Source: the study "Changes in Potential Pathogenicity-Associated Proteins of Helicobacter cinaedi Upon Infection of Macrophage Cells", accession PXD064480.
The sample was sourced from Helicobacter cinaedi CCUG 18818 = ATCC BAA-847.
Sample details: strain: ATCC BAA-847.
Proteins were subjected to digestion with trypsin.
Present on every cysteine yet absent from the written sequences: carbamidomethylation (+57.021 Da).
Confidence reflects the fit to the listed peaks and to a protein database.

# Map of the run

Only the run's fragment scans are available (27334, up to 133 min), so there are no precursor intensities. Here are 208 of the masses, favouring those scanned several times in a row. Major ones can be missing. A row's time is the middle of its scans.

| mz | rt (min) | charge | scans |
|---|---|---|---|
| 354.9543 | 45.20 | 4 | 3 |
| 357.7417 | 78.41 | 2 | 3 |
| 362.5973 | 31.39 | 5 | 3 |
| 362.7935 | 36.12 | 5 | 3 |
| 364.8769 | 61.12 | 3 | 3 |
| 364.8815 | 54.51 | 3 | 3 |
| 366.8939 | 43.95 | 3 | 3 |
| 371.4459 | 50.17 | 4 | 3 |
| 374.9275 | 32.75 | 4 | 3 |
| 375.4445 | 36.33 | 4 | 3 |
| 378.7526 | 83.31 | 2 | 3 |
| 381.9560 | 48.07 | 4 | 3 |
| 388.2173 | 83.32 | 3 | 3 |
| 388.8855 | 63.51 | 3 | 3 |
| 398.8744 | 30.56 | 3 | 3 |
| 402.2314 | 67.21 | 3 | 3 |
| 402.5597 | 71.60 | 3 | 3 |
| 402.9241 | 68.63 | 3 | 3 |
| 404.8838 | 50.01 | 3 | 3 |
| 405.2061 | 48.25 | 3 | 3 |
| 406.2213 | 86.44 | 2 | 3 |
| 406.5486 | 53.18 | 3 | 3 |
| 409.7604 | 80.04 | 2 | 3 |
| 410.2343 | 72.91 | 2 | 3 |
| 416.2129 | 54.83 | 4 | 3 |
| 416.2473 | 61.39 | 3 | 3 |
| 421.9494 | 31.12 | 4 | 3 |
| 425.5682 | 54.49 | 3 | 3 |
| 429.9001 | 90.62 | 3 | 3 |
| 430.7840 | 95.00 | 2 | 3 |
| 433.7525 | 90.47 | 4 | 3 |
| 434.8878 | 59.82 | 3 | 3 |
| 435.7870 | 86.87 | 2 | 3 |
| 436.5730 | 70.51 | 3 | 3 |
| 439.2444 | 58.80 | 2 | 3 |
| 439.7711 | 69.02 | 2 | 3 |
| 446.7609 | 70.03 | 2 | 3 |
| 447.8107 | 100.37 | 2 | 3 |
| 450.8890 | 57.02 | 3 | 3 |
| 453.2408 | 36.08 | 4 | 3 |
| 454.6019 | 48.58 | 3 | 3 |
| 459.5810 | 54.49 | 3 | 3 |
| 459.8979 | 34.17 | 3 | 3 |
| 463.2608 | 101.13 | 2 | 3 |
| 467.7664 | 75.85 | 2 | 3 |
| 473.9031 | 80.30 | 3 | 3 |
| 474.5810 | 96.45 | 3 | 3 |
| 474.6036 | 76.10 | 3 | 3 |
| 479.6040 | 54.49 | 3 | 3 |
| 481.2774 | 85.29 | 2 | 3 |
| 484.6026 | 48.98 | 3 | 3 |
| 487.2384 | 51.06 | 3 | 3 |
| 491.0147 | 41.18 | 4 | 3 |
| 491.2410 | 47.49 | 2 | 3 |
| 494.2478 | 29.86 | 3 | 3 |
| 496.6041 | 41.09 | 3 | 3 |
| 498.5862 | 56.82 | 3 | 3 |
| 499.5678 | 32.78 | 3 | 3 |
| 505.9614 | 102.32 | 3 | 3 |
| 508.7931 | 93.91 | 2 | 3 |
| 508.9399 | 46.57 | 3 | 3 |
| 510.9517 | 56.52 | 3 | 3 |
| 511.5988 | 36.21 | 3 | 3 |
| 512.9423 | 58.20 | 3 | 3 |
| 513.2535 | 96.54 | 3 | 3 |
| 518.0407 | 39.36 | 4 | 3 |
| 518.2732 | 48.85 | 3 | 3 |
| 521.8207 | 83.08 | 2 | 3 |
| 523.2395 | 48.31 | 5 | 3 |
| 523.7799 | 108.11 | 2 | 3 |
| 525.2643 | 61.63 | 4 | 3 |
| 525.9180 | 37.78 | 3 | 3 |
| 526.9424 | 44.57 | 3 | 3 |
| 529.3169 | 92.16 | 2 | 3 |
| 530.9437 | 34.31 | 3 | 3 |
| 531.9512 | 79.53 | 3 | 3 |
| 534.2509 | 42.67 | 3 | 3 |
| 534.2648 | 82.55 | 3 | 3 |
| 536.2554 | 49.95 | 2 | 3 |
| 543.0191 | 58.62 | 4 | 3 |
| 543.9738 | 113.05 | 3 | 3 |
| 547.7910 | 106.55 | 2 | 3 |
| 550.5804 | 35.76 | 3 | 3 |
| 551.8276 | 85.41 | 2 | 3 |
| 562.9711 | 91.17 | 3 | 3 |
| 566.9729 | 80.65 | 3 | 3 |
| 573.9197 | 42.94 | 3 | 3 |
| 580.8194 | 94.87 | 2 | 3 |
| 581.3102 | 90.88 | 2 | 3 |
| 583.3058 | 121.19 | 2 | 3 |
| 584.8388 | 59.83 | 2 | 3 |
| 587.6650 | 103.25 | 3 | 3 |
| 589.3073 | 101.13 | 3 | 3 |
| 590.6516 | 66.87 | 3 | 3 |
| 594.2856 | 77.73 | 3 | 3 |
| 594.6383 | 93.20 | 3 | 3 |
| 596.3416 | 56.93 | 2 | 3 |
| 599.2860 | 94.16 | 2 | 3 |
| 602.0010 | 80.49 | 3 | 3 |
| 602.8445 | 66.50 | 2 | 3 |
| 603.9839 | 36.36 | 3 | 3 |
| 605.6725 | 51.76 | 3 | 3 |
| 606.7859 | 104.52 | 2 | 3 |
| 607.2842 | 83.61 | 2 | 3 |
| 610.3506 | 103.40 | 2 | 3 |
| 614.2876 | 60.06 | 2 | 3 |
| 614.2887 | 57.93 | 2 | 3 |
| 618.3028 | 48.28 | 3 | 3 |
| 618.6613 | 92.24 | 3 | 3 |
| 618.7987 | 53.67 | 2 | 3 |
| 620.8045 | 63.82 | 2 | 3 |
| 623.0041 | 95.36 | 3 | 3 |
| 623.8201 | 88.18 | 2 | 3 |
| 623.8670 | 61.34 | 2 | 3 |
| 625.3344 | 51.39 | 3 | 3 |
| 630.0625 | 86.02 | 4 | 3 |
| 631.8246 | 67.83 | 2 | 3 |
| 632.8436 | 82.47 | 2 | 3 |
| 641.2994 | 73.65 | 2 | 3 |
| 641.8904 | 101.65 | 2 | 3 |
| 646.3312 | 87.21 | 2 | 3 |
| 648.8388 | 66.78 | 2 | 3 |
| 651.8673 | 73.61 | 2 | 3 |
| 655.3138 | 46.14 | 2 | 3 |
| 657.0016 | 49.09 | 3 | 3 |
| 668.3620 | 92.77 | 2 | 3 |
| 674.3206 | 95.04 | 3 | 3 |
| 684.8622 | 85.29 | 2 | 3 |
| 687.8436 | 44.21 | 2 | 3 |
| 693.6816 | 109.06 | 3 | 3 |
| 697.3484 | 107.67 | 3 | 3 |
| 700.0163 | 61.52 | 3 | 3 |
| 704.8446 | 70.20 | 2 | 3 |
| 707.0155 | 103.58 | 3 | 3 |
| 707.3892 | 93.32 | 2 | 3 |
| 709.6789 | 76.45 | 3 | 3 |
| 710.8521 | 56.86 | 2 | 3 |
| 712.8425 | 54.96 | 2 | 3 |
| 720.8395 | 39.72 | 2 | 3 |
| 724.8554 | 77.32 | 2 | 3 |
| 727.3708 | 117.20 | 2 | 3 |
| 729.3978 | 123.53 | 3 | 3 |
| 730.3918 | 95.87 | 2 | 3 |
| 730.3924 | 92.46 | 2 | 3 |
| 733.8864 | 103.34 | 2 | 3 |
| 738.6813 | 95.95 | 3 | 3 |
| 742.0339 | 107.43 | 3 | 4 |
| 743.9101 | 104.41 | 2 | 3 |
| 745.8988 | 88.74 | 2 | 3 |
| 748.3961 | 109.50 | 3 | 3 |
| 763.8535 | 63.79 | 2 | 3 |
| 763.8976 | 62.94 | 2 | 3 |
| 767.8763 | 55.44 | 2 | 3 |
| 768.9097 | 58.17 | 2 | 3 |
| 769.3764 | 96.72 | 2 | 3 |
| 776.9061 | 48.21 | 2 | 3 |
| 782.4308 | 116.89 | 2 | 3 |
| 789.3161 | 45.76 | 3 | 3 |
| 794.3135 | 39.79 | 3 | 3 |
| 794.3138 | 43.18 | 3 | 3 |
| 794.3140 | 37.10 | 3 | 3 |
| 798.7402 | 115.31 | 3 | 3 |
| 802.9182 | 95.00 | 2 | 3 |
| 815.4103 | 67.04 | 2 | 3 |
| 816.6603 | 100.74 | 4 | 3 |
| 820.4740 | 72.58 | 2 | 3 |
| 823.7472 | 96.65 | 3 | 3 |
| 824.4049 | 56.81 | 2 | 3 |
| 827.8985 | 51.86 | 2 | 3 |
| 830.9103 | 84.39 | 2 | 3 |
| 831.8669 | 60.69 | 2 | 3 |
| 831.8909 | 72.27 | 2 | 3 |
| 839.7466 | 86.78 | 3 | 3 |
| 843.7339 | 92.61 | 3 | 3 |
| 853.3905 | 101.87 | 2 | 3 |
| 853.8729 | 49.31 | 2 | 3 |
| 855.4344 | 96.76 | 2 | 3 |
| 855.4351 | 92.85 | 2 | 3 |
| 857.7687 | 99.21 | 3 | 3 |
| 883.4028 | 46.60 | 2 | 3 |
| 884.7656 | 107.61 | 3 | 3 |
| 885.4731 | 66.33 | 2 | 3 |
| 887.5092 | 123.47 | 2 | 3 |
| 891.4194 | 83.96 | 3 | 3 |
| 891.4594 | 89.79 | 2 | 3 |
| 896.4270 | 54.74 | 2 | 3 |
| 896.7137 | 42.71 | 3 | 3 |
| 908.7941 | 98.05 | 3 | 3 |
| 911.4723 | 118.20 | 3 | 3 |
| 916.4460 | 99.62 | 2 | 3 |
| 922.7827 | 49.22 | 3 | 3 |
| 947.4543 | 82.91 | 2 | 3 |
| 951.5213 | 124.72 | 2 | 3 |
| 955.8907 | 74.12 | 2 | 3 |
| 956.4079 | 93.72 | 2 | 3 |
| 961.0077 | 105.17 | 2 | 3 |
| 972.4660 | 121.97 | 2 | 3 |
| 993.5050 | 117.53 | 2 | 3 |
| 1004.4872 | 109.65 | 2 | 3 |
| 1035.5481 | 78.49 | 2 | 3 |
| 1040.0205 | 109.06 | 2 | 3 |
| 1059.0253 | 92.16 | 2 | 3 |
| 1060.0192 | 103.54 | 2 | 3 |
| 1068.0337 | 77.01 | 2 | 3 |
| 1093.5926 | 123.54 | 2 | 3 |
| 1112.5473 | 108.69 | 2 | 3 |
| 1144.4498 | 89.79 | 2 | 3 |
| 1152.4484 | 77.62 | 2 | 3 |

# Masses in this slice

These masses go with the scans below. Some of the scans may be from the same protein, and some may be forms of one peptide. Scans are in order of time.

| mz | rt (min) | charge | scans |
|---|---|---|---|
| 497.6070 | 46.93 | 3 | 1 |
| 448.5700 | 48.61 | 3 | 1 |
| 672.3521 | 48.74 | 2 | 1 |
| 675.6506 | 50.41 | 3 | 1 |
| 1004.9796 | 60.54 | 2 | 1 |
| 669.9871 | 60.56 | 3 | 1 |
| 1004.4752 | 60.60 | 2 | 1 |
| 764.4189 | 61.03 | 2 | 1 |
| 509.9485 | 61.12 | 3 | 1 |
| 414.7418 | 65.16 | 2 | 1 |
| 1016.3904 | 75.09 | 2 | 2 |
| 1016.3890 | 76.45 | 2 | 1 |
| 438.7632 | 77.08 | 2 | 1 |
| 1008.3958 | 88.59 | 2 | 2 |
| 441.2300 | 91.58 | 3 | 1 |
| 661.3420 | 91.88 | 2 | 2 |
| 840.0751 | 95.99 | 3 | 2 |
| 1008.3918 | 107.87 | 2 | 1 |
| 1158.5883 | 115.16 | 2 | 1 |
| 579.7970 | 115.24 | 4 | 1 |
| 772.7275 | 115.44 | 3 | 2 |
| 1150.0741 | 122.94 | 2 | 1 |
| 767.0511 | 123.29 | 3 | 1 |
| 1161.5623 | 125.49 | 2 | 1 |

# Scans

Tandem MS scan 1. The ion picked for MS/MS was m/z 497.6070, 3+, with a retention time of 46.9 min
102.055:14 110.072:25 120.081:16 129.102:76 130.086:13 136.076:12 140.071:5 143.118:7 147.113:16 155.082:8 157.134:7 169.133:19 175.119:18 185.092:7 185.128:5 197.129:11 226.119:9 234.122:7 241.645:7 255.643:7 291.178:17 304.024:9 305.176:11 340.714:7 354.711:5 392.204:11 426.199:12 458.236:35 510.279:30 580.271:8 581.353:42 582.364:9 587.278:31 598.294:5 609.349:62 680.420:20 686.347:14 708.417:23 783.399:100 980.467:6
Interpreted peaks: none made
Proposed peptides: no reliable match

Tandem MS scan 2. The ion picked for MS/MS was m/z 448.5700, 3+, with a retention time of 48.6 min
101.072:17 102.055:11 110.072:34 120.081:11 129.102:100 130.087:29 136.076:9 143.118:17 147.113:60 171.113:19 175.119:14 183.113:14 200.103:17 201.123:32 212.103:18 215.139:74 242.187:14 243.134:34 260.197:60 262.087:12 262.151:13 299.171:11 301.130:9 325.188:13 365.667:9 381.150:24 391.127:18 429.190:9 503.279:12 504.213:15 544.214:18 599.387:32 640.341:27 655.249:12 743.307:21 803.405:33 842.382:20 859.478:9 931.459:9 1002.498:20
Interpreted peaks: 147.11 = y1 +K | 260.20 = y2 +I | 503.28 = y4 +QD | 640.34 = y5 +H | 803.41 = y6 +Y | 931.46 = y7 +Q | 1002.50 = y8 +A | 243.13 = b2 +LE | 129.10 = y1-H2O | 130.09 = y1-NH3 | 242.19 = y2-H2O | 215.14 = a2 | 143.12 = int(VA-CO) | 171.11 = int(VA) | 200.10 = int(AQ) | 299.17 = int(VAQ) | 301.13 = int(YH) | 381.15 = int(HQD) | 429.19 = int(QYH) | 544.21 = int(YHQD) | 101.07 = immonium Q | 102.06 = immonium E | 110.07 = immonium H | 136.08 = immonium Y
Proposed peptides:
1) LEVAQYHQDIK, very strong, 99%
From: Uncharacterized protein (HCCG_00334, A0ABN0B8G8)

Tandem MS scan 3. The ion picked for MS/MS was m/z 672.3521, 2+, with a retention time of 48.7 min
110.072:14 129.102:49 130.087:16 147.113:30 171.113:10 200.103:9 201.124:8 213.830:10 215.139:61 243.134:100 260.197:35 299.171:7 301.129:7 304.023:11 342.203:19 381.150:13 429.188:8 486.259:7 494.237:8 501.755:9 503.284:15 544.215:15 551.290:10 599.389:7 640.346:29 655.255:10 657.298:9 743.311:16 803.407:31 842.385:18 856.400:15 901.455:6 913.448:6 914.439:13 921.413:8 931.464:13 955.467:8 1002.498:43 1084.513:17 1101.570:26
Same neutral mass as scan 2, at another charge and at about the same time. The peaks in common include scan 2's b2, y1, y2, y4, y5, y6, y7 and y8.
Interpreted peaks: 147.11 = y1 +K | 260.20 = y2 +I | 503.28 = y4 +QD | 640.35 = y5 +H | 803.41 = y6 +Y | 931.46 = y7 +Q | 1002.50 = y8 +A | 501.76 = y8²⁺ | 1101.57 = y9 +V | 551.29 = y9²⁺ | 243.13 = b2 +LE | 342.20 = b3 +V | 1084.51 = b9 | 129.10 = y1-H2O | 130.09 = y1-NH3 | 486.26 = y4-NH3 | 913.45 = y7-H2O | 914.44 = y7-NH3 | 215.14 = a2 | 171.11 = int(VA) | 200.10 = int(AQ) | 299.17 = int(VAQ) | 301.13 = int(YH) | 381.15 = int(HQD) | 429.19 = int(QYH) | 494.24 = int(HQDI) | 544.22 = int(YHQD) | 110.07 = immonium H
Proposed peptides:
1) LEVAQYHQDIK, very strong, 99%
From: Uncharacterized protein (HCCG_00334, A0ABN0B8G8)

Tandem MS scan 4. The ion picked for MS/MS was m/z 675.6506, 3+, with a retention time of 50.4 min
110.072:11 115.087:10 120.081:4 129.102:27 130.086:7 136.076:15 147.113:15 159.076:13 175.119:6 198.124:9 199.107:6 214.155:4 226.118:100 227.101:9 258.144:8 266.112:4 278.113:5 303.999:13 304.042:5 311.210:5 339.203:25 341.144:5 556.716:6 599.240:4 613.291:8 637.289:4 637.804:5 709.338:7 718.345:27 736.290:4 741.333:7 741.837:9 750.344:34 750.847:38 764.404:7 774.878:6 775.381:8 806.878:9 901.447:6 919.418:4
Interpreted peaks: 147.11 = y1 +K | 764.40 = y6 | 901.45 = y7 +H | 637.29 = y10²⁺ +NEE | 750.34 = y12²⁺ +PE | 806.88 = y13²⁺ +I | 919.42 = y15²⁺ +PQ | 613.29 = y15³⁺ | 129.10 = y1-H2O | 130.09 = y1-NH3 | 258.14 = y2-NH3 | 718.35 = y12-CH4SO²⁺ | 741.33 = y12-H2O²⁺ | 741.84 = y12-NH3²⁺ | 774.88 = y13-CH4SO²⁺ | 266.11 = b3-H2O | 159.08 = a2 | 339.20 = int(PQI) | 341.14 = int(PEN) | 736.29 = int(PENEEH) | 110.07 = immonium H | 750.85 = y12²⁺ M+1 | 775.38 = y13-CH4SO²⁺ M+1
Proposed peptides:
1) DAPQIPENEEHTQM(ox)LQK isolated at M+1, strong, 90%
From: Uncharacterized protein (HCCG_00334, A0ABN0B8G8)

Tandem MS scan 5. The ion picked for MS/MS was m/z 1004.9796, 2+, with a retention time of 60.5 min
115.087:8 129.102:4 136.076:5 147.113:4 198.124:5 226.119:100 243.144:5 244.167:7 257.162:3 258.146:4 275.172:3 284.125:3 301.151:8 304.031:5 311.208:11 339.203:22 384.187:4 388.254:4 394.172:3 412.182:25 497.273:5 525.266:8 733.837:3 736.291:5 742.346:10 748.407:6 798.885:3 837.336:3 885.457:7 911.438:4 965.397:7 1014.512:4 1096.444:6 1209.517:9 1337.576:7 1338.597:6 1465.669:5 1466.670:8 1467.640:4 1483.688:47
Interpreted peaks: 147.11 = y1 +K | 275.17 = y2 +Q | 388.25 = y3 +L | 748.41 = y6 +TQM | 885.46 = y7 +H | 1014.51 = y8 +E | 1483.69 = y12 | 742.35 = y12²⁺ | 798.89 = y13²⁺ +I | 911.44 = y15²⁺ +PQ | 284.13 = b3 +DAP | 412.18 = b4 +Q | 525.27 = b5 +I | 129.10 = y1-H2O | 257.16 = y2-H2O | 258.15 = y2-NH3 | 1465.67 = y12-H2O | 1466.67 = y12-NH3 | 733.84 = y12-NH3²⁺ | 394.17 = b4-H2O | 384.19 = a4 | 497.27 = a5 | 339.20 = int(PQI) | 736.29 = int(PENEEH)
Proposed peptides:
1) DAPQIPENEEHTQMLQK isolated at M+1, very strong, 99%
From: Uncharacterized protein (HCCG_00334, A0ABN0B8G8)

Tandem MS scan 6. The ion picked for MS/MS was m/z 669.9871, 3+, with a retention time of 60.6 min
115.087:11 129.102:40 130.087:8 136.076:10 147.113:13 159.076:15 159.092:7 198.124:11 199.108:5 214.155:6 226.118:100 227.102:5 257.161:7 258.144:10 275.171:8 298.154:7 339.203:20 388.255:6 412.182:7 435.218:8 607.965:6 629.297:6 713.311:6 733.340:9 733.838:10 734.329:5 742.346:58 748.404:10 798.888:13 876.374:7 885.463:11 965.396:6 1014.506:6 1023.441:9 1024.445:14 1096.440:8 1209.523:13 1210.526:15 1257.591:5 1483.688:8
Interpreted peaks: 147.11 = y1 +K | 275.17 = y2 +Q | 388.26 = y3 +L | 748.40 = y6 +TQM | 885.46 = y7 +H | 1014.51 = y8 +E | 1257.59 = y10 +NE | 629.30 = y10²⁺ | 1483.69 = y12 +PE | 742.35 = y12²⁺ | 798.89 = y13²⁺ +I | 607.97 = y15³⁺ +PQ | 412.18 = b4 | 129.10 = y1-H2O | 130.09 = y1-NH3 | 257.16 = y2-H2O | 258.14 = y2-NH3 | 733.84 = y12-NH3²⁺ | 734.33 = b7-NH3 | 159.08 = a2 | 339.20 = int(PQI)
Proposed peptides:
1) DAPQIPENEEHTQMLQK, very strong, 99%
From: Uncharacterized protein (HCCG_00334, A0ABN0B8G8)
Probable co-eluting peptide: KWFYYDSSNK, 2+, precursor 669.31. Ions: 435.22 = y4 | 713.31 = y6 | 876.37 = y7 | 1023.44 = y8 | 1209.52 = y9

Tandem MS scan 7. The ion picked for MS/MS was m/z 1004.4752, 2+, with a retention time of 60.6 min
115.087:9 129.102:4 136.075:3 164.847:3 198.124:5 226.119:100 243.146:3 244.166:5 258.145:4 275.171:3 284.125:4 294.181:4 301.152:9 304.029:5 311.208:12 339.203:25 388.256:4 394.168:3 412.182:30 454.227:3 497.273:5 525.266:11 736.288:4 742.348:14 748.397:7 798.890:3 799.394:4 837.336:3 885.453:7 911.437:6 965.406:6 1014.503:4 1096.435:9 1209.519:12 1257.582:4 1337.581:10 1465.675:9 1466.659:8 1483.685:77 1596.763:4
Same neutral mass as scan 6, at another charge and at about the same time. Recurring here: that scan's y3, y6, y7, y8, y10, y12, y12²⁺ and y13²⁺.
Interpreted peaks: 275.17 = y2 +QK | 388.26 = y3 +L | 748.40 = y6 +TQM | 885.45 = y7 +H | 1014.50 = y8 +E | 1257.58 = y10 +NE | 1483.69 = y12 +PE | 742.35 = y12²⁺ | 1596.76 = y13 +I | 798.89 = y13²⁺ | 911.44 = y15²⁺ +PQ | 284.13 = b3 +DAP | 412.18 = b4 +Q | 525.27 = b5 +I | 129.10 = y1-H2O | 258.15 = y2-NH3 | 1465.68 = y12-H2O | 1466.66 = y12-NH3 | 394.17 = b4-H2O | 497.27 = a5 | 198.12 = int(PQ-CO) | 226.12 = int(PQ) | 339.20 = int(PQI) | 454.23 = int(IPEN) | 736.29 = int(PENEEH) | 799.39 = y13²⁺ M+1
Proposed peptides:
1) DAPQIPENEEHTQMLQK, very strong, 99%
From: Uncharacterized protein (HCCG_00334, A0ABN0B8G8)

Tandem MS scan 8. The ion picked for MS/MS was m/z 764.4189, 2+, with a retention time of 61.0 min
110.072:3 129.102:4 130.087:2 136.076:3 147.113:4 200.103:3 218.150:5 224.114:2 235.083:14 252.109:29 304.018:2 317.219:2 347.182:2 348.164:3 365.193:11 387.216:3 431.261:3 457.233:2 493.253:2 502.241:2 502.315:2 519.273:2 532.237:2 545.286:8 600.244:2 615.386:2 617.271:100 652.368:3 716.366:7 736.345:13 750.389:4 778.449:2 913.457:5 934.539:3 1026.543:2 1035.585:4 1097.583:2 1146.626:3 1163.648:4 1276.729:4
Interpreted peaks: 147.11 = y1 +K | 218.15 = y2 +A | 317.22 = y3 +V | 431.26 = y4 +N | 615.39 = y6 +LA | 778.45 = y7 +Y | 934.54 = y9 +GV | 1035.59 = y10 +T | 1163.65 = y11 +Q | 1276.73 = y12 +I | 252.11 = b2 +NH | 365.19 = b3 +I | 493.25 = b4 +Q | 750.39 = b7 +TGV | 913.46 = b8 +Y | 457.23 = b8²⁺ | 1026.54 = b9 +L | 1097.58 = b10 +A | 129.10 = y1-H2O | 130.09 = y1-NH3 | 1146.63 = y11-NH3 | 235.08 = b2-NH3 | 347.18 = b3-H2O | 348.16 = b3-NH3 | 224.11 = a2 | 110.07 = immonium H | 136.08 = immonium Y
Proposed peptides:
1) NHIQTGVYLANVAK, very strong, 99%
From: Cation antiporter (HCBAA847_0347, A0AAI8MLM3)

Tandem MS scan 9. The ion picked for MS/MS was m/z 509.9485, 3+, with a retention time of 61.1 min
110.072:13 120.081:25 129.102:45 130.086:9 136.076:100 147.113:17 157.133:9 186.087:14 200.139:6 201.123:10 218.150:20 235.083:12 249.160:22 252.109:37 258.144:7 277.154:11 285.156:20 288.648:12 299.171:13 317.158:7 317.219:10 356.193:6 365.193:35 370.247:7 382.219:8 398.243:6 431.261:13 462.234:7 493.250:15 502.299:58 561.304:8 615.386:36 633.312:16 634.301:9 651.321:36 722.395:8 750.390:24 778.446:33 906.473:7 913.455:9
The same neutral mass as scan 8, in a different charge state and at about the same time. The peaks in common include that scan's b7, b8, y1, y2, y3, y4, y6 and y7.
Interpreted peaks: 147.11 = y1 +K | 218.15 = y2 +A | 317.22 = y3 +V | 431.26 = y4 +N | 502.30 = y5 +A | 615.39 = y6 +L | 778.45 = y7 +Y | 252.11 = b2 +NH | 365.19 = b3 +I | 493.25 = b4 +Q | 651.32 = b6 +TG | 750.39 = b7 +V | 913.46 = b8 +Y | 129.10 = y1-H2O | 130.09 = y1-NH3 | 200.14 = y2-H2O | 201.12 = y2-NH3 | 235.08 = b2-NH3 | 288.65 = b5-H2O²⁺ | 633.31 = b6-H2O | 634.30 = b6-NH3 | 317.16 = b6-H2O²⁺ | 722.40 = a7 | 186.09 = int(AN) | 249.16 = int(YL-CO) | 258.14 = int(TGV) | 277.15 = int(YL) | 285.16 = int(ANV) | 299.17 = int(LAN) | 356.19 = int(ANVA) | 398.24 = int(LANV) | 462.23 = int(YLAN) | 110.07 = immonium H | 136.08 = immonium Y
Proposed peptides:
1) NHIQTGVYLANVAK, very strong, 99%
From: Cation antiporter (HCBAA847_0347, A0AAI8MLM3)

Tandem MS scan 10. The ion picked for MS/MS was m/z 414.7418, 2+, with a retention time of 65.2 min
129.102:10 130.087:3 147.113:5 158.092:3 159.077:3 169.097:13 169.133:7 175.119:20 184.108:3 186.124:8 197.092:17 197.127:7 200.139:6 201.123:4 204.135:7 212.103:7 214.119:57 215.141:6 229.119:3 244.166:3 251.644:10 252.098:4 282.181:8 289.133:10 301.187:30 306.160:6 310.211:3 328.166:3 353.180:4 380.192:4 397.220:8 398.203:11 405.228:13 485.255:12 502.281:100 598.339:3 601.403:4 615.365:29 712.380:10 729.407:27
Interpreted peaks: 175.12 = y1 +R | 306.16 = y2 +M | 405.23 = y3 +V | 502.28 = y4 +P | 251.64 = y4²⁺ | 615.37 = y5 +L | 729.41 = y6 +N | 214.12 = b2 +VN | 158.09 = y1-NH3 | 289.13 = y2-NH3 | 485.26 = y4-NH3 | 598.34 = y5-NH3 | 712.38 = y6-NH3 | 197.09 = b2-NH3 | 186.12 = a2 | 169.13 = int(PV-CO) | 197.13 = int(PV) | 310.21 = int(LPV) | 328.17 = int(PVM)
Proposed peptides:
1) VNLPVMR, very strong, 99%
From: Cation antiporter (HCBAA847_0347, A0AAI8MLM3)

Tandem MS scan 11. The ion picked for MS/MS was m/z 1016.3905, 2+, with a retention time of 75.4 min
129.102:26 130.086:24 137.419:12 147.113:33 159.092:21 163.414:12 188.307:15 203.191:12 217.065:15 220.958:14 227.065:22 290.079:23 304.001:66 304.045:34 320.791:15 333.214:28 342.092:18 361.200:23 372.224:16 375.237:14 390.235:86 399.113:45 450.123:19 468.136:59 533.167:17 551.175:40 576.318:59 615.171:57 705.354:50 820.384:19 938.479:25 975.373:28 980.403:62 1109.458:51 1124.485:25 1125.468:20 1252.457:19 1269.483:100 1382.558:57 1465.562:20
Interpreted peaks: 147.11 = y1 +K | 333.21 = y3 +SV | 390.24 = y4 +G | 576.32 = y5 +W | 705.35 = y6 +E | 820.38 = y7 +D | 980.40 = y8 +C | 1109.46 = y9 +E | 1269.48 = y10 +C | 1382.56 = y11 +L | 129.10 = y1-H2O | 130.09 = y1-NH3 | 372.22 = y4-H2O | 1252.46 = y10-NH3 | 227.07 = b2-NH3 | 342.09 = b3-NH3 | 399.11 = b4-NH3 | 290.08 = int(CE) | 159.09 = immonium W
Proposed peptides:
1) QDDGSM(ox)LCECDEWGSVK, very strong, 99%
From: Thioredoxin reductase (trxB_1, A0AAI8MK11)

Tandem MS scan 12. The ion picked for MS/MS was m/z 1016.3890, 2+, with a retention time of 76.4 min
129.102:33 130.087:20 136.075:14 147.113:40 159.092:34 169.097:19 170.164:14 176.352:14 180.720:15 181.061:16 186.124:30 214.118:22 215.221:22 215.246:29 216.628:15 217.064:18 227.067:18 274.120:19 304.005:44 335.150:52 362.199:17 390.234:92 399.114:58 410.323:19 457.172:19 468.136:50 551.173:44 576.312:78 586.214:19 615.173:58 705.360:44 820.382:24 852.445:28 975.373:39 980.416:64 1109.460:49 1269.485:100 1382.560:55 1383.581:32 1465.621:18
The same precursor as scan 11. Recurring here: scan 11's y4, y5, y6, y7, y8, y9, y10 and y11.
Interpreted peaks: 147.11 = y1 +K | 390.23 = y4 +GSV | 576.31 = y5 +W | 705.36 = y6 +E | 820.38 = y7 +D | 980.42 = y8 +C | 1109.46 = y9 +E | 1269.49 = y10 +C | 1382.56 = y11 +L | 129.10 = y1-H2O | 130.09 = y1-NH3 | 227.07 = b2-NH3 | 399.11 = b4-NH3 | 586.21 = b6-CH4SO | 274.12 = int(LC) | 159.09 = immonium W
Proposed peptides:
1) QDDGSM(ox)LCECDEWGSVK, very strong, 99%
From: Thioredoxin reductase (trxB_1, A0AAI8MK11)

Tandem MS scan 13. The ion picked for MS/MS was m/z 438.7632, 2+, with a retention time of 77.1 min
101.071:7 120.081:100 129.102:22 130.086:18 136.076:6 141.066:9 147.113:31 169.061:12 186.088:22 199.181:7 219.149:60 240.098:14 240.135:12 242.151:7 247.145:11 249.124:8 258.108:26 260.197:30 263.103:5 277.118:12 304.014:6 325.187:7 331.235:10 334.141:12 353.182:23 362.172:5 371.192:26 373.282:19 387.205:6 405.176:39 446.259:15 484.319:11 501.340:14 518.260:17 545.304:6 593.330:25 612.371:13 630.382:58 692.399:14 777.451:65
Interpreted peaks: 147.11 = y1 +K | 260.20 = y2 +L | 373.28 = y3 +L | 501.34 = y4 +Q | 630.38 = y5 +E | 777.45 = y6 +F | 247.15 = b2 +VF | 129.10 = y1-H2O | 130.09 = y1-NH3 | 612.37 = y5-H2O | 219.15 = a2 | 240.10 = int(EQ-H2O) | 242.15 = int(QL) | 249.12 = int(FE-CO) | 258.11 = int(EQ) | 277.12 = int(FE) | 353.18 = int(EQL-H2O) | 371.19 = int(EQL) | 405.18 = int(FEQ) | 518.26 = int(FEQL) | 101.07 = immonium Q | 120.08 = immonium F
Proposed peptides:
1) VFEQLLK, very strong, 99%
From: Uncharacterized protein (HCCG_00334, A0ABN0B8G8)
Probable co-eluting peptide: ANVFDALK, 2+, precursor 439.24. Ions: 186.09 = b2 | 331.24 = y3 | 446.26 = y4 | 593.33 = y5 | 692.40 = y6

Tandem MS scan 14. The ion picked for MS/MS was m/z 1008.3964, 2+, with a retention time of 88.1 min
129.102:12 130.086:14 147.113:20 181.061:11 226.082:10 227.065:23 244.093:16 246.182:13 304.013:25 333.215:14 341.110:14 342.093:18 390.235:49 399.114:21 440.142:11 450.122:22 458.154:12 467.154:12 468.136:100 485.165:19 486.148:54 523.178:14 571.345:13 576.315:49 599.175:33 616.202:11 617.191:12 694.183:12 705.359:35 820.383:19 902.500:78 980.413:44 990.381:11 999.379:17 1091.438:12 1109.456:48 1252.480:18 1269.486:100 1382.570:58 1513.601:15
Compared with scan 12, the neutral mass is about 15.99 Da lighter. The peaks in common include that scan's y4, y5, y6, y7, y8, y9, y10 and y11.
Interpreted peaks: 147.11 = y1 +K | 246.18 = y2 +V | 333.22 = y3 +S | 390.24 = y4 +G | 576.32 = y5 +W | 705.36 = y6 +E | 820.38 = y7 +D | 980.41 = y8 +C | 1109.46 = y9 +E | 1269.49 = y10 +C | 1382.57 = y11 +L | 1513.60 = y12 +M | 244.09 = b2 +QD | 129.10 = y1-H2O | 130.09 = y1-NH3 | 1091.44 = y9-H2O | 226.08 = b2-H2O | 227.07 = b2-NH3 | 341.11 = b3-H2O | 342.09 = b3-NH3 | 399.11 = b4-NH3 | 485.17 = b5-H2O | 486.15 = b5-NH3 | 616.20 = b6-H2O | 617.19 = b6-NH3 | 999.38 = precursor-H2O²⁺
Proposed peptides:
1) QDDGSMLCECDEWGSVK, very strong, 99%
From: Thioredoxin reductase (trxB_1, A0AAI8MK11)

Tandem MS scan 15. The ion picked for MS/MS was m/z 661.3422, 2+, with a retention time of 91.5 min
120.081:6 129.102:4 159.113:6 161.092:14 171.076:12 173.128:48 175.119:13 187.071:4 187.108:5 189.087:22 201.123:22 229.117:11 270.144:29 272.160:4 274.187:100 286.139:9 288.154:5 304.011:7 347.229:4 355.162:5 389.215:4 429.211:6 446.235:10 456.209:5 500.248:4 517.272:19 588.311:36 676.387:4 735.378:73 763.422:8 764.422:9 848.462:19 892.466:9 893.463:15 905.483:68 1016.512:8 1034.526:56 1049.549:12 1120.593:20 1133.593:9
Interpreted peaks: 175.12 = y1 +R | 274.19 = y2 +V | 389.22 = y3 +D | 446.24 = y4 +G | 517.27 = y5 +A | 588.31 = y6 +A | 735.38 = y7 +F | 848.46 = y8 +L | 905.48 = y9 +G | 1034.53 = y10 +E | 1133.59 = y11 +V | 189.09 = b2 +TS | 288.15 = b3 +V | 429.21 = y4-NH3 | 500.25 = y5-NH3 | 1016.51 = y10-H2O | 171.08 = b2-H2O | 270.14 = b3-H2O | 456.21 = b5-H2O | 161.09 = a2 | 159.11 = int(SV-CO) | 187.07 = int(EG) | 187.11 = int(SV) | 201.12 = int(VE-CO) | 229.12 = int(VE) | 286.14 = int(VEG) | 120.08 = immonium F
Proposed peptides:
1) TSVEGLFAAGDVR, very strong, 99%
From: Thioredoxin reductase (trxB_1, A0AAI8MK11)

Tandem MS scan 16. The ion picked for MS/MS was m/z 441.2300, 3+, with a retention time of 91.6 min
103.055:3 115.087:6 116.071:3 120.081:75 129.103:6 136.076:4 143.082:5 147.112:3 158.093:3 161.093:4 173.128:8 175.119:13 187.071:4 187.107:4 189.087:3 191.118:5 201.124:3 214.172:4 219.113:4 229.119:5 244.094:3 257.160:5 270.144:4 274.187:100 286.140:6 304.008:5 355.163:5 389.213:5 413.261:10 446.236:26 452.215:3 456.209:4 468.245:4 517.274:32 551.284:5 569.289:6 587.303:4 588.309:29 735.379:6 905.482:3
The same neutral mass as scan 15, at another charge and at about the same time. Shared peaks include scan 15's y1, y2, y3, y4, y5, y6, y7 and y9.
Interpreted peaks: 175.12 = y1 +R | 274.19 = y2 +V | 389.21 = y3 +D | 446.24 = y4 +G | 517.27 = y5 +A | 588.31 = y6 +A | 735.38 = y7 +F | 905.48 = y9 +GL | 189.09 = b2 +TS | 587.30 = b6 | 158.09 = y1-NH3 | 257.16 = y2-NH3 | 270.14 = b3-H2O | 456.21 = b5-H2O | 569.29 = b6-H2O | 161.09 = a2 | 115.09 = int(AA-CO) | 143.08 = int(AA) | 187.07 = int(EG) | 187.11 = int(SV) | 191.12 = int(FA-CO) | 201.12 = int(VE-CO) | 219.11 = int(FA) | 229.12 = int(VE) | 244.09 = int(AGD) | 286.14 = int(VEG) | 120.08 = immonium F
Proposed peptides:
1) TSVEGLFAAGDVR, very strong, 99%
From: Thioredoxin reductase (trxB_1, A0AAI8MK11)

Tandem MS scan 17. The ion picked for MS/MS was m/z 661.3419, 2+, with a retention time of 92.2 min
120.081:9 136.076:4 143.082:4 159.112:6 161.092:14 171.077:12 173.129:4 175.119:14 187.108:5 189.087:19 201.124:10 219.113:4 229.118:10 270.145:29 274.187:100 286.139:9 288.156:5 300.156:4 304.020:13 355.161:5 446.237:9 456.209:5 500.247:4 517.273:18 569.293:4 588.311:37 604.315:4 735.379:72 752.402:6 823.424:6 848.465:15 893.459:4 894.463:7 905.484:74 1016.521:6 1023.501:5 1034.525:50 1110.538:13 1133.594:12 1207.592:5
Same precursor as scan 15. Recurring here: that scan's y4, y5, y6, y7, y8, y9, y10 and y11.
Interpreted peaks: 175.12 = y1 +R | 274.19 = y2 +V | 446.24 = y4 +GD | 517.27 = y5 +A | 588.31 = y6 +A | 735.38 = y7 +F | 848.47 = y8 +L | 905.48 = y9 +G | 1034.53 = y10 +E | 1133.59 = y11 +V | 189.09 = b2 +TS | 288.16 = b3 +V | 500.25 = y5-NH3 | 1016.52 = y10-H2O | 171.08 = b2-H2O | 270.15 = b3-H2O | 456.21 = b5-H2O | 569.29 = b6-H2O | 161.09 = a2 | 143.08 = int(AA) | 159.11 = int(SV-CO) | 187.11 = int(SV) | 201.12 = int(VE-CO) | 219.11 = int(FA) | 229.12 = int(VE) | 286.14 = int(VEG) | 300.16 = int(EGL) | 120.08 = immonium F
Proposed peptides:
1) TSVEGLFAAGDVR, very strong, 99%
From: Thioredoxin reductase (trxB_1, A0AAI8MK11)

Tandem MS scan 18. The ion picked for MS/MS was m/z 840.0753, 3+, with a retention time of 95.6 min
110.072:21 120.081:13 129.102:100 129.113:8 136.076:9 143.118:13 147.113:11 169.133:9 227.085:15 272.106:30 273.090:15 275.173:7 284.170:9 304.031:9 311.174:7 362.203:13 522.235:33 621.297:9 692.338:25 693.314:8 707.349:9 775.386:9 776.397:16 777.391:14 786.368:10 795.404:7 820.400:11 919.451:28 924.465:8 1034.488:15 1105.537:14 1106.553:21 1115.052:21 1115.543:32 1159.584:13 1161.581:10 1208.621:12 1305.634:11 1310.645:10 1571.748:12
Interpreted peaks: none made
Proposed peptides: no reliable match

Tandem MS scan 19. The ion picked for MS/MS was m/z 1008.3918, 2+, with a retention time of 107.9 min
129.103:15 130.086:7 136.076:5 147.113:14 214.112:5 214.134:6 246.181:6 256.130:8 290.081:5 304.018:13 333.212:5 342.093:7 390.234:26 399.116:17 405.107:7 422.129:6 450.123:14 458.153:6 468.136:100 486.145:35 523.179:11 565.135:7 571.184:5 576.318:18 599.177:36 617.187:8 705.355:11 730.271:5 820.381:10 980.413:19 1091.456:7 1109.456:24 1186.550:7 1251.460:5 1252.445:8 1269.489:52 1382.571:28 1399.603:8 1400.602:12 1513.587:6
Same precursor as scan 14, but 20 min later. The peaks in common include scan 14's y4, y5, y6, y7, y8, y9, y10 and y11.
Interpreted peaks: 147.11 = y1 +K | 246.18 = y2 +V | 333.21 = y3 +S | 390.23 = y4 +G | 576.32 = y5 +W | 705.36 = y6 +E | 820.38 = y7 +D | 980.41 = y8 +C | 1109.46 = y9 +E | 1269.49 = y10 +C | 1382.57 = y11 +L | 129.10 = y1-H2O | 130.09 = y1-NH3 | 342.09 = b3-NH3 | 399.12 = b4-NH3 | 486.15 = b5-NH3 | 617.19 = b6-NH3 | 730.27 = b7-NH3 | 290.08 = int(CE) | 405.11 = int(ECD) | 565.14 = int(CECD)
Proposed peptides:
1) QDDGSMLCECDEWGSVK, very strong, 99%
From: Thioredoxin reductase (trxB_1, A0AAI8MK11)

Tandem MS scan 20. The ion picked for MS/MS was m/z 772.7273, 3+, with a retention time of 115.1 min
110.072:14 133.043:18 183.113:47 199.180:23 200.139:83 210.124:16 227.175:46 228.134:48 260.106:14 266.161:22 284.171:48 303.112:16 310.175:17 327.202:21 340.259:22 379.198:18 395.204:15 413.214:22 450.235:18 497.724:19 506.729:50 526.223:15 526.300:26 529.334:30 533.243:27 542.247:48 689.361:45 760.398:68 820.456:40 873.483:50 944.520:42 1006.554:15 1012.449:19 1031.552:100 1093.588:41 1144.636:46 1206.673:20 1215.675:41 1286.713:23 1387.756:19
Interpreted peaks: 284.17 = y2 +HK | 413.21 = y3 +E | 526.30 = y4 +L | 689.36 = y5 +Y | 760.40 = y6 +A | 873.48 = y7 +I | 944.52 = y8 +A | 1031.55 = y9 +S | 1144.64 = y10 +L | 1215.68 = y11 +A | 1286.71 = y12 +A | 1387.76 = y13 +T | 228.13 = b2 +QV | 327.20 = b3 +V | 266.16 = y2-H2O | 395.20 = y3-H2O | 210.12 = b2-H2O | 310.18 = b3-NH3 | 1012.45 = b11-H2O | 200.14 = a2 | 260.11 = int(VC) | 303.11 = int(CAA) | 110.07 = immonium H | 133.04 = immonium C(cam)
Proposed peptides:
1) QVVCAAGDGATAALSAIAYLEHK, very strong, 99%
From: Thioredoxin reductase (trxB_1, A0AAI8MK11)
Probable co-eluting peptide: LLLLSSVGYAPTALK, 2+, precursor 773.47. Ions: 227.18 = b2 | 340.26 = b3 | 529.33 = y5 | 820.46 = y8 | 1006.55 = y10 | 1093.59 = y11 | 1206.67 = y12

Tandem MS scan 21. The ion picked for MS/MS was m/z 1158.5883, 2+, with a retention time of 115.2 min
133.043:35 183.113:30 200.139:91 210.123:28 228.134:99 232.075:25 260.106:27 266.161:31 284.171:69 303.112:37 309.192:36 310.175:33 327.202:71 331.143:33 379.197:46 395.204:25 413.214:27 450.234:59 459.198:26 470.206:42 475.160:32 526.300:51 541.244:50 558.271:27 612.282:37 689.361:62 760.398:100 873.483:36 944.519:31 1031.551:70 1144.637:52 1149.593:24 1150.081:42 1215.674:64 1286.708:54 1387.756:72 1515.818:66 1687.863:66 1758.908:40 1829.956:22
Same neutral mass as scan 20, at another charge and at about the same time. Recurring here: scan 20's y6, y7, y8, y9, y10, y11, y12 and y13.
Interpreted peaks: 284.17 = y2 +HK | 413.21 = y3 +E | 526.30 = y4 +L | 689.36 = y5 +Y | 760.40 = y6 +A | 873.48 = y7 +I | 944.52 = y8 +A | 1031.55 = y9 +S | 1144.64 = y10 +L | 1215.67 = y11 +A | 1286.71 = y12 +A | 1387.76 = y13 +T | 1515.82 = y15 +GA | 1687.86 = y17 +GD | 1758.91 = y18 +A | 228.13 = b2 +QV | 327.20 = b3 +V | 558.27 = b5 +CA | 266.16 = y2-H2O | 395.20 = y3-H2O | 210.12 = b2-H2O | 309.19 = b3-H2O | 310.18 = b3-NH3 | 470.21 = b4-NH3 | 541.24 = b5-NH3 | 612.28 = b6-NH3 | 200.14 = a2 | 1150.08 = precursor-NH3²⁺ | 232.08 = int(CA) | 260.11 = int(VC) | 303.11 = int(CAA) | 331.14 = int(VCA) | 133.04 = immonium C(cam)
Proposed peptides:
1) QVVCAAGDGATAALSAIAYLEHK, very strong, 99%
From: Thioredoxin reductase (trxB_1, A0AAI8MK11)

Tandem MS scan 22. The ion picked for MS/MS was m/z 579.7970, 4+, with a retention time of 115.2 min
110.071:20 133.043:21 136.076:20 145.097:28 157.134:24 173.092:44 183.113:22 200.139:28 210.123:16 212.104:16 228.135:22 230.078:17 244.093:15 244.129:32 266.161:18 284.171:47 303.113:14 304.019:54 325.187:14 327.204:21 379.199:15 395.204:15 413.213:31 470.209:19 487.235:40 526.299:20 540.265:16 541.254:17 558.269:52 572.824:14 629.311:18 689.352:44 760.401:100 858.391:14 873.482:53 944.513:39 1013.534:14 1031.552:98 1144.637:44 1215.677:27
Same neutral mass as scan 20, in a different charge state and at about the same time. The peaks in common include that scan's y4, y5, y6, y7, y8, y9, y10 and y11.
Interpreted peaks: 284.17 = y2 +HK | 413.21 = y3 +E | 526.30 = y4 +L | 689.35 = y5 +Y | 760.40 = y6 +A | 873.48 = y7 +I | 944.51 = y8 +A | 1031.55 = y9 +S | 1144.64 = y10 +L | 572.82 = y10²⁺ | 1215.68 = y11 +A | 228.14 = b2 +QV | 327.20 = b3 +V | 487.24 = b4 +C | 558.27 = b5 +A | 629.31 = b6 +A | 858.39 = b9 +GDG | 266.16 = y2-H2O | 395.20 = y3-H2O | 1013.53 = y9-H2O | 210.12 = b2-H2O | 470.21 = b4-NH3 | 540.27 = b5-H2O | 541.25 = b5-NH3 | 200.14 = a2 | 145.10 = int(AT-CO) | 173.09 = int(AT) | 230.08 = int(GDG) | 244.09 = int(AGD) | 244.13 = int(ATA) | 303.11 = int(CAA) | 110.07 = immonium H | 133.04 = immonium C(cam) | 136.08 = immonium Y
Proposed peptides:
1) QVVCAAGDGATAALSAIAYLEHK, very strong, 99%
From: Thioredoxin reductase (trxB_1, A0AAI8MK11)

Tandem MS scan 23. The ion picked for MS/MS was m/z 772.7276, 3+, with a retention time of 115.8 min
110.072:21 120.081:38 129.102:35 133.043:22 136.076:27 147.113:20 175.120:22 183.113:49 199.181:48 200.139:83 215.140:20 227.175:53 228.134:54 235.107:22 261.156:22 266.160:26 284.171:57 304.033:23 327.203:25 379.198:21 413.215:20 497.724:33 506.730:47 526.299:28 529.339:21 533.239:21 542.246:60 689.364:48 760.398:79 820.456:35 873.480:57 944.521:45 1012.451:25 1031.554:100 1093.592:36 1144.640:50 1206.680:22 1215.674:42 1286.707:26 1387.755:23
Same precursor as scan 20. The peaks in common include scan 20's y6, y7, y8, y9, y10, y11, y12 and y13.
Interpreted peaks: 147.11 = y1 +K | 284.17 = y2 +H | 413.22 = y3 +E | 526.30 = y4 +L | 689.36 = y5 +Y | 760.40 = y6 +A | 873.48 = y7 +I | 944.52 = y8 +A | 1031.55 = y9 +S | 1144.64 = y10 +L | 1215.67 = y11 +A | 1286.71 = y12 +A | 1387.76 = y13 +T | 228.13 = b2 +QV | 327.20 = b3 +V | 129.10 = y1-H2O | 266.16 = y2-H2O | 1012.45 = b11-H2O | 200.14 = a2 | 235.11 = int(AY) | 110.07 = immonium H | 133.04 = immonium C(cam) | 136.08 = immonium Y
Proposed peptides:
1) QVVCAAGDGATAALSAIAYLEHK, very strong, 99%
From: Thioredoxin reductase (trxB_1, A0AAI8MK11)

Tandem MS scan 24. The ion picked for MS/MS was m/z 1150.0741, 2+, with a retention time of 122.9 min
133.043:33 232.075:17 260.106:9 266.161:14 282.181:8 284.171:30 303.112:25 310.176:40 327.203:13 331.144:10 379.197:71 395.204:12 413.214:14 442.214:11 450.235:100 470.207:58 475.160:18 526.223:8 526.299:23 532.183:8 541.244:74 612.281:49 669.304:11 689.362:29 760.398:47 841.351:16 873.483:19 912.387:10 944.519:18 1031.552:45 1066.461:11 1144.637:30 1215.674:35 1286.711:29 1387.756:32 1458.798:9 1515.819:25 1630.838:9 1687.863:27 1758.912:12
Against scan 22, the neutral mass is about 17.03 Da lighter. Recurring here: that scan's y4, y5, y6, y7, y8, y9, y10 and y11. Shifted by that mass: that scan's b3 to 310.18, b4 to 470.21, b5 to 541.24, b6 to 612.28, b9 to 841.35.
Interpreted peaks: 284.17 = y2 +HK | 413.21 = y3 +E | 526.30 = y4 +L | 689.36 = y5 +Y | 760.40 = y6 +A | 873.48 = y7 +I | 944.52 = y8 +A | 1031.55 = y9 +S | 1144.64 = y10 +L | 1215.67 = y11 +A | 1286.71 = y12 +A | 1387.76 = y13 +T | 1458.80 = y14 +A | 1515.82 = y15 +G | 1630.84 = y16 +D | 1687.86 = y17 +G | 1758.91 = y18 +A | 310.18 = b3 +(pyro)-QVV | 470.21 = b4 +C | 541.24 = b5 +A | 612.28 = b6 +A | 669.30 = b7 +G | 841.35 = b9 +DG | 912.39 = b10 +A | 266.16 = y2-H2O | 395.20 = y3-H2O | 1066.46 = b12-H2O | 282.18 = a3 | 442.21 = a4 | 232.08 = int(CA) | 260.11 = int(VC) | 303.11 = int(CAA) | 331.14 = int(VCA) | 133.04 = immonium C(cam)
Proposed peptides:
1) (pyro)-QVVCAAGDGATAALSAIAYLEHK, very strong, 99%
From: Thioredoxin reductase (trxB_1, A0AAI8MK11)

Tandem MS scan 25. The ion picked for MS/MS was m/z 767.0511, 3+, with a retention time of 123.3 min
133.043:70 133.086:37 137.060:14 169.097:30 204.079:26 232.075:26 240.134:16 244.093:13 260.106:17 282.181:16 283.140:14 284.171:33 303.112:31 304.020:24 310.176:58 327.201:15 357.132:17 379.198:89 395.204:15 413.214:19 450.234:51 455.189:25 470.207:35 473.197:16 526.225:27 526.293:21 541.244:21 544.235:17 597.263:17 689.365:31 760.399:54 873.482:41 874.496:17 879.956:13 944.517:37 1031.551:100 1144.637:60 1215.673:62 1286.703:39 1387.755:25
Same neutral mass as scan 24, in a different charge state and at about the same time. The peaks in common include that scan's y6, y7, y8, y9, y10, y11, y12 and y13.
Interpreted peaks: 284.17 = y2 +HK | 413.21 = y3 +E | 526.29 = y4 +L | 689.37 = y5 +Y | 760.40 = y6 +A | 873.48 = y7 +I | 944.52 = y8 +A | 1031.55 = y9 +S | 1144.64 = y10 +L | 1215.67 = y11 +A | 1286.70 = y12 +A | 1387.76 = y13 +T | 879.96 = y18²⁺ | 310.18 = b3 +(pyro)-QVV | 470.21 = b4 +C | 541.24 = b5 +A | 395.20 = y3-H2O | 282.18 = a3 | 204.08 = int(CA-CO) | 232.08 = int(CA) | 244.09 = int(AGD) | 260.11 = int(VC) | 303.11 = int(CAA) | 133.04 = immonium C(cam)
Proposed peptides:
1) (pyro)-QVVCAAGDGATAALSAIAYLEHK, very strong, 99%
From: Thioredoxin reductase (trxB_1, A0AAI8MK11)

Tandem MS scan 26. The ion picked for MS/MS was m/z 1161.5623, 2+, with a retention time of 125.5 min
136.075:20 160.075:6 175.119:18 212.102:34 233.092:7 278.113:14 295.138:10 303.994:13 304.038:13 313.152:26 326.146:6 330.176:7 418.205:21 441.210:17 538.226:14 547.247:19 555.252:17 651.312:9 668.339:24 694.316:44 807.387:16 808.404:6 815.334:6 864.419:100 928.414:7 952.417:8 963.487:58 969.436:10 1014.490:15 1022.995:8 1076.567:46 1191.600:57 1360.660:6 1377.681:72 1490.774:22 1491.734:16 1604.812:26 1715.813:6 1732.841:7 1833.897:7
Interpreted peaks: 175.12 = y1 +R | 418.21 = y3 +NE | 547.25 = y4 +E | 694.32 = y5 +F | 807.39 = y6 +L | 864.42 = y7 +G | 963.49 = y8 +V | 1076.57 = y9 +I | 1191.60 = y10 +D | 1377.68 = y11 +W | 1490.77 = y12 +L | 1604.81 = y13 +N | 1732.84 = y14 +Q | 1833.90 = y15 +T | 1023.00 = y17²⁺ +PN | 278.11 = b2 +YN | 1360.66 = y11-NH3 | 1715.81 = y14-NH3 | 1014.49 = y17-NH3²⁺ | 815.33 = b7-NH3 | 928.41 = b8-NH3 | 212.10 = int(NP) | 295.14 = int(PNT-H2O) | 313.15 = int(PNT) | 326.15 = int(NPN) | 441.21 = int(PNTQ) | 555.25 = int(PNTQN) | 668.34 = int(PNTQNL) | 136.08 = immonium Y
Proposed peptides:
1) YNPNTQNLWDIVGLFENER, very strong, 99%
From: Uncharacterized protein (HCCG_00334, A0ABN0B8G8)

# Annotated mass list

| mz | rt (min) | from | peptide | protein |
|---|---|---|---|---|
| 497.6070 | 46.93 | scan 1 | unknown | - |
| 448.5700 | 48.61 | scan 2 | LEVAQYHQDIK | Uncharacterized protein (A0ABN0B8G8) |
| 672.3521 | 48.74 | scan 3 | LEVAQYHQDIK | Uncharacterized protein (A0ABN0B8G8) |
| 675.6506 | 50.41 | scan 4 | DAPQIPENEEHTQM(ox)LQK isolated at M+1 | Uncharacterized protein (A0ABN0B8G8) |
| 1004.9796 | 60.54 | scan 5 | DAPQIPENEEHTQMLQK isolated at M+1 | Uncharacterized protein (A0ABN0B8G8) |
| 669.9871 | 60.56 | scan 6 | DAPQIPENEEHTQMLQK | Uncharacterized protein (A0ABN0B8G8) |
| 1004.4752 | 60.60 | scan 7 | DAPQIPENEEHTQMLQK | Uncharacterized protein (A0ABN0B8G8) |
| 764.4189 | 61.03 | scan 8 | NHIQTGVYLANVAK | Cation antiporter (A0AAI8MLM3) |
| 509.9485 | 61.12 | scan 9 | NHIQTGVYLANVAK | Cation antiporter (A0AAI8MLM3) |
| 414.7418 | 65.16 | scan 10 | VNLPVMR | Cation antiporter (A0AAI8MLM3) |
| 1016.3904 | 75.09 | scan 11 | QDDGSM(ox)LCECDEWGSVK | Thioredoxin reductase (A0AAI8MK11) |
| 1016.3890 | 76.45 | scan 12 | QDDGSM(ox)LCECDEWGSVK | Thioredoxin reductase (A0AAI8MK11) |
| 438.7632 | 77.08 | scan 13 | VFEQLLK | Uncharacterized protein (A0ABN0B8G8) |
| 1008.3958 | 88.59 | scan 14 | QDDGSMLCECDEWGSVK | Thioredoxin reductase (A0AAI8MK11) |
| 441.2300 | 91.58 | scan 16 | TSVEGLFAAGDVR | Thioredoxin reductase (A0AAI8MK11) |
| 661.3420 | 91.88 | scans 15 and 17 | TSVEGLFAAGDVR | Thioredoxin reductase (A0AAI8MK11) |
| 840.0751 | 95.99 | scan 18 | unknown | - |
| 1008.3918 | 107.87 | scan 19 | QDDGSMLCECDEWGSVK | Thioredoxin reductase (A0AAI8MK11) |
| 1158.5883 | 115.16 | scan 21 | QVVCAAGDGATAALSAIAYLEHK | Thioredoxin reductase (A0AAI8MK11) |
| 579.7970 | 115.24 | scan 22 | QVVCAAGDGATAALSAIAYLEHK | Thioredoxin reductase (A0AAI8MK11) |
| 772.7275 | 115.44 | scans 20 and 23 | QVVCAAGDGATAALSAIAYLEHK | Thioredoxin reductase (A0AAI8MK11) |
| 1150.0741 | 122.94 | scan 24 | (pyro)-QVVCAAGDGATAALSAIAYLEHK | Thioredoxin reductase (A0AAI8MK11) |
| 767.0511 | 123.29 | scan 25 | (pyro)-QVVCAAGDGATAALSAIAYLEHK | Thioredoxin reductase (A0AAI8MK11) |
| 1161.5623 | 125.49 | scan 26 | YNPNTQNLWDIVGLFENER | Uncharacterized protein (A0ABN0B8G8) |

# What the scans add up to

- Scans 2, 3, 4, 5, 6, 7, 13 and 26: 4 peptides of Uncharacterized protein (HCCG_00334, A0ABN0B8G8). These scans cover residues 22-47, 52-62 and 91-107 of its 147 residues.
- Scans 8, 9 and 10: 2 peptides of Cation antiporter (HCBAA847_0347, A0AAI8MLM3). These scans cover residues 216-222 and 351-364 of its 518 residues.
- Scans 11, 12, 14, 15, 16, 17, 19, 20, 21, 22, 23, 24 and 25: 3 peptides of Thioredoxin reductase (trxB_1, A0AAI8MK11). These scans cover residues 248-264, 271-283 and 289-311 of its 311 residues.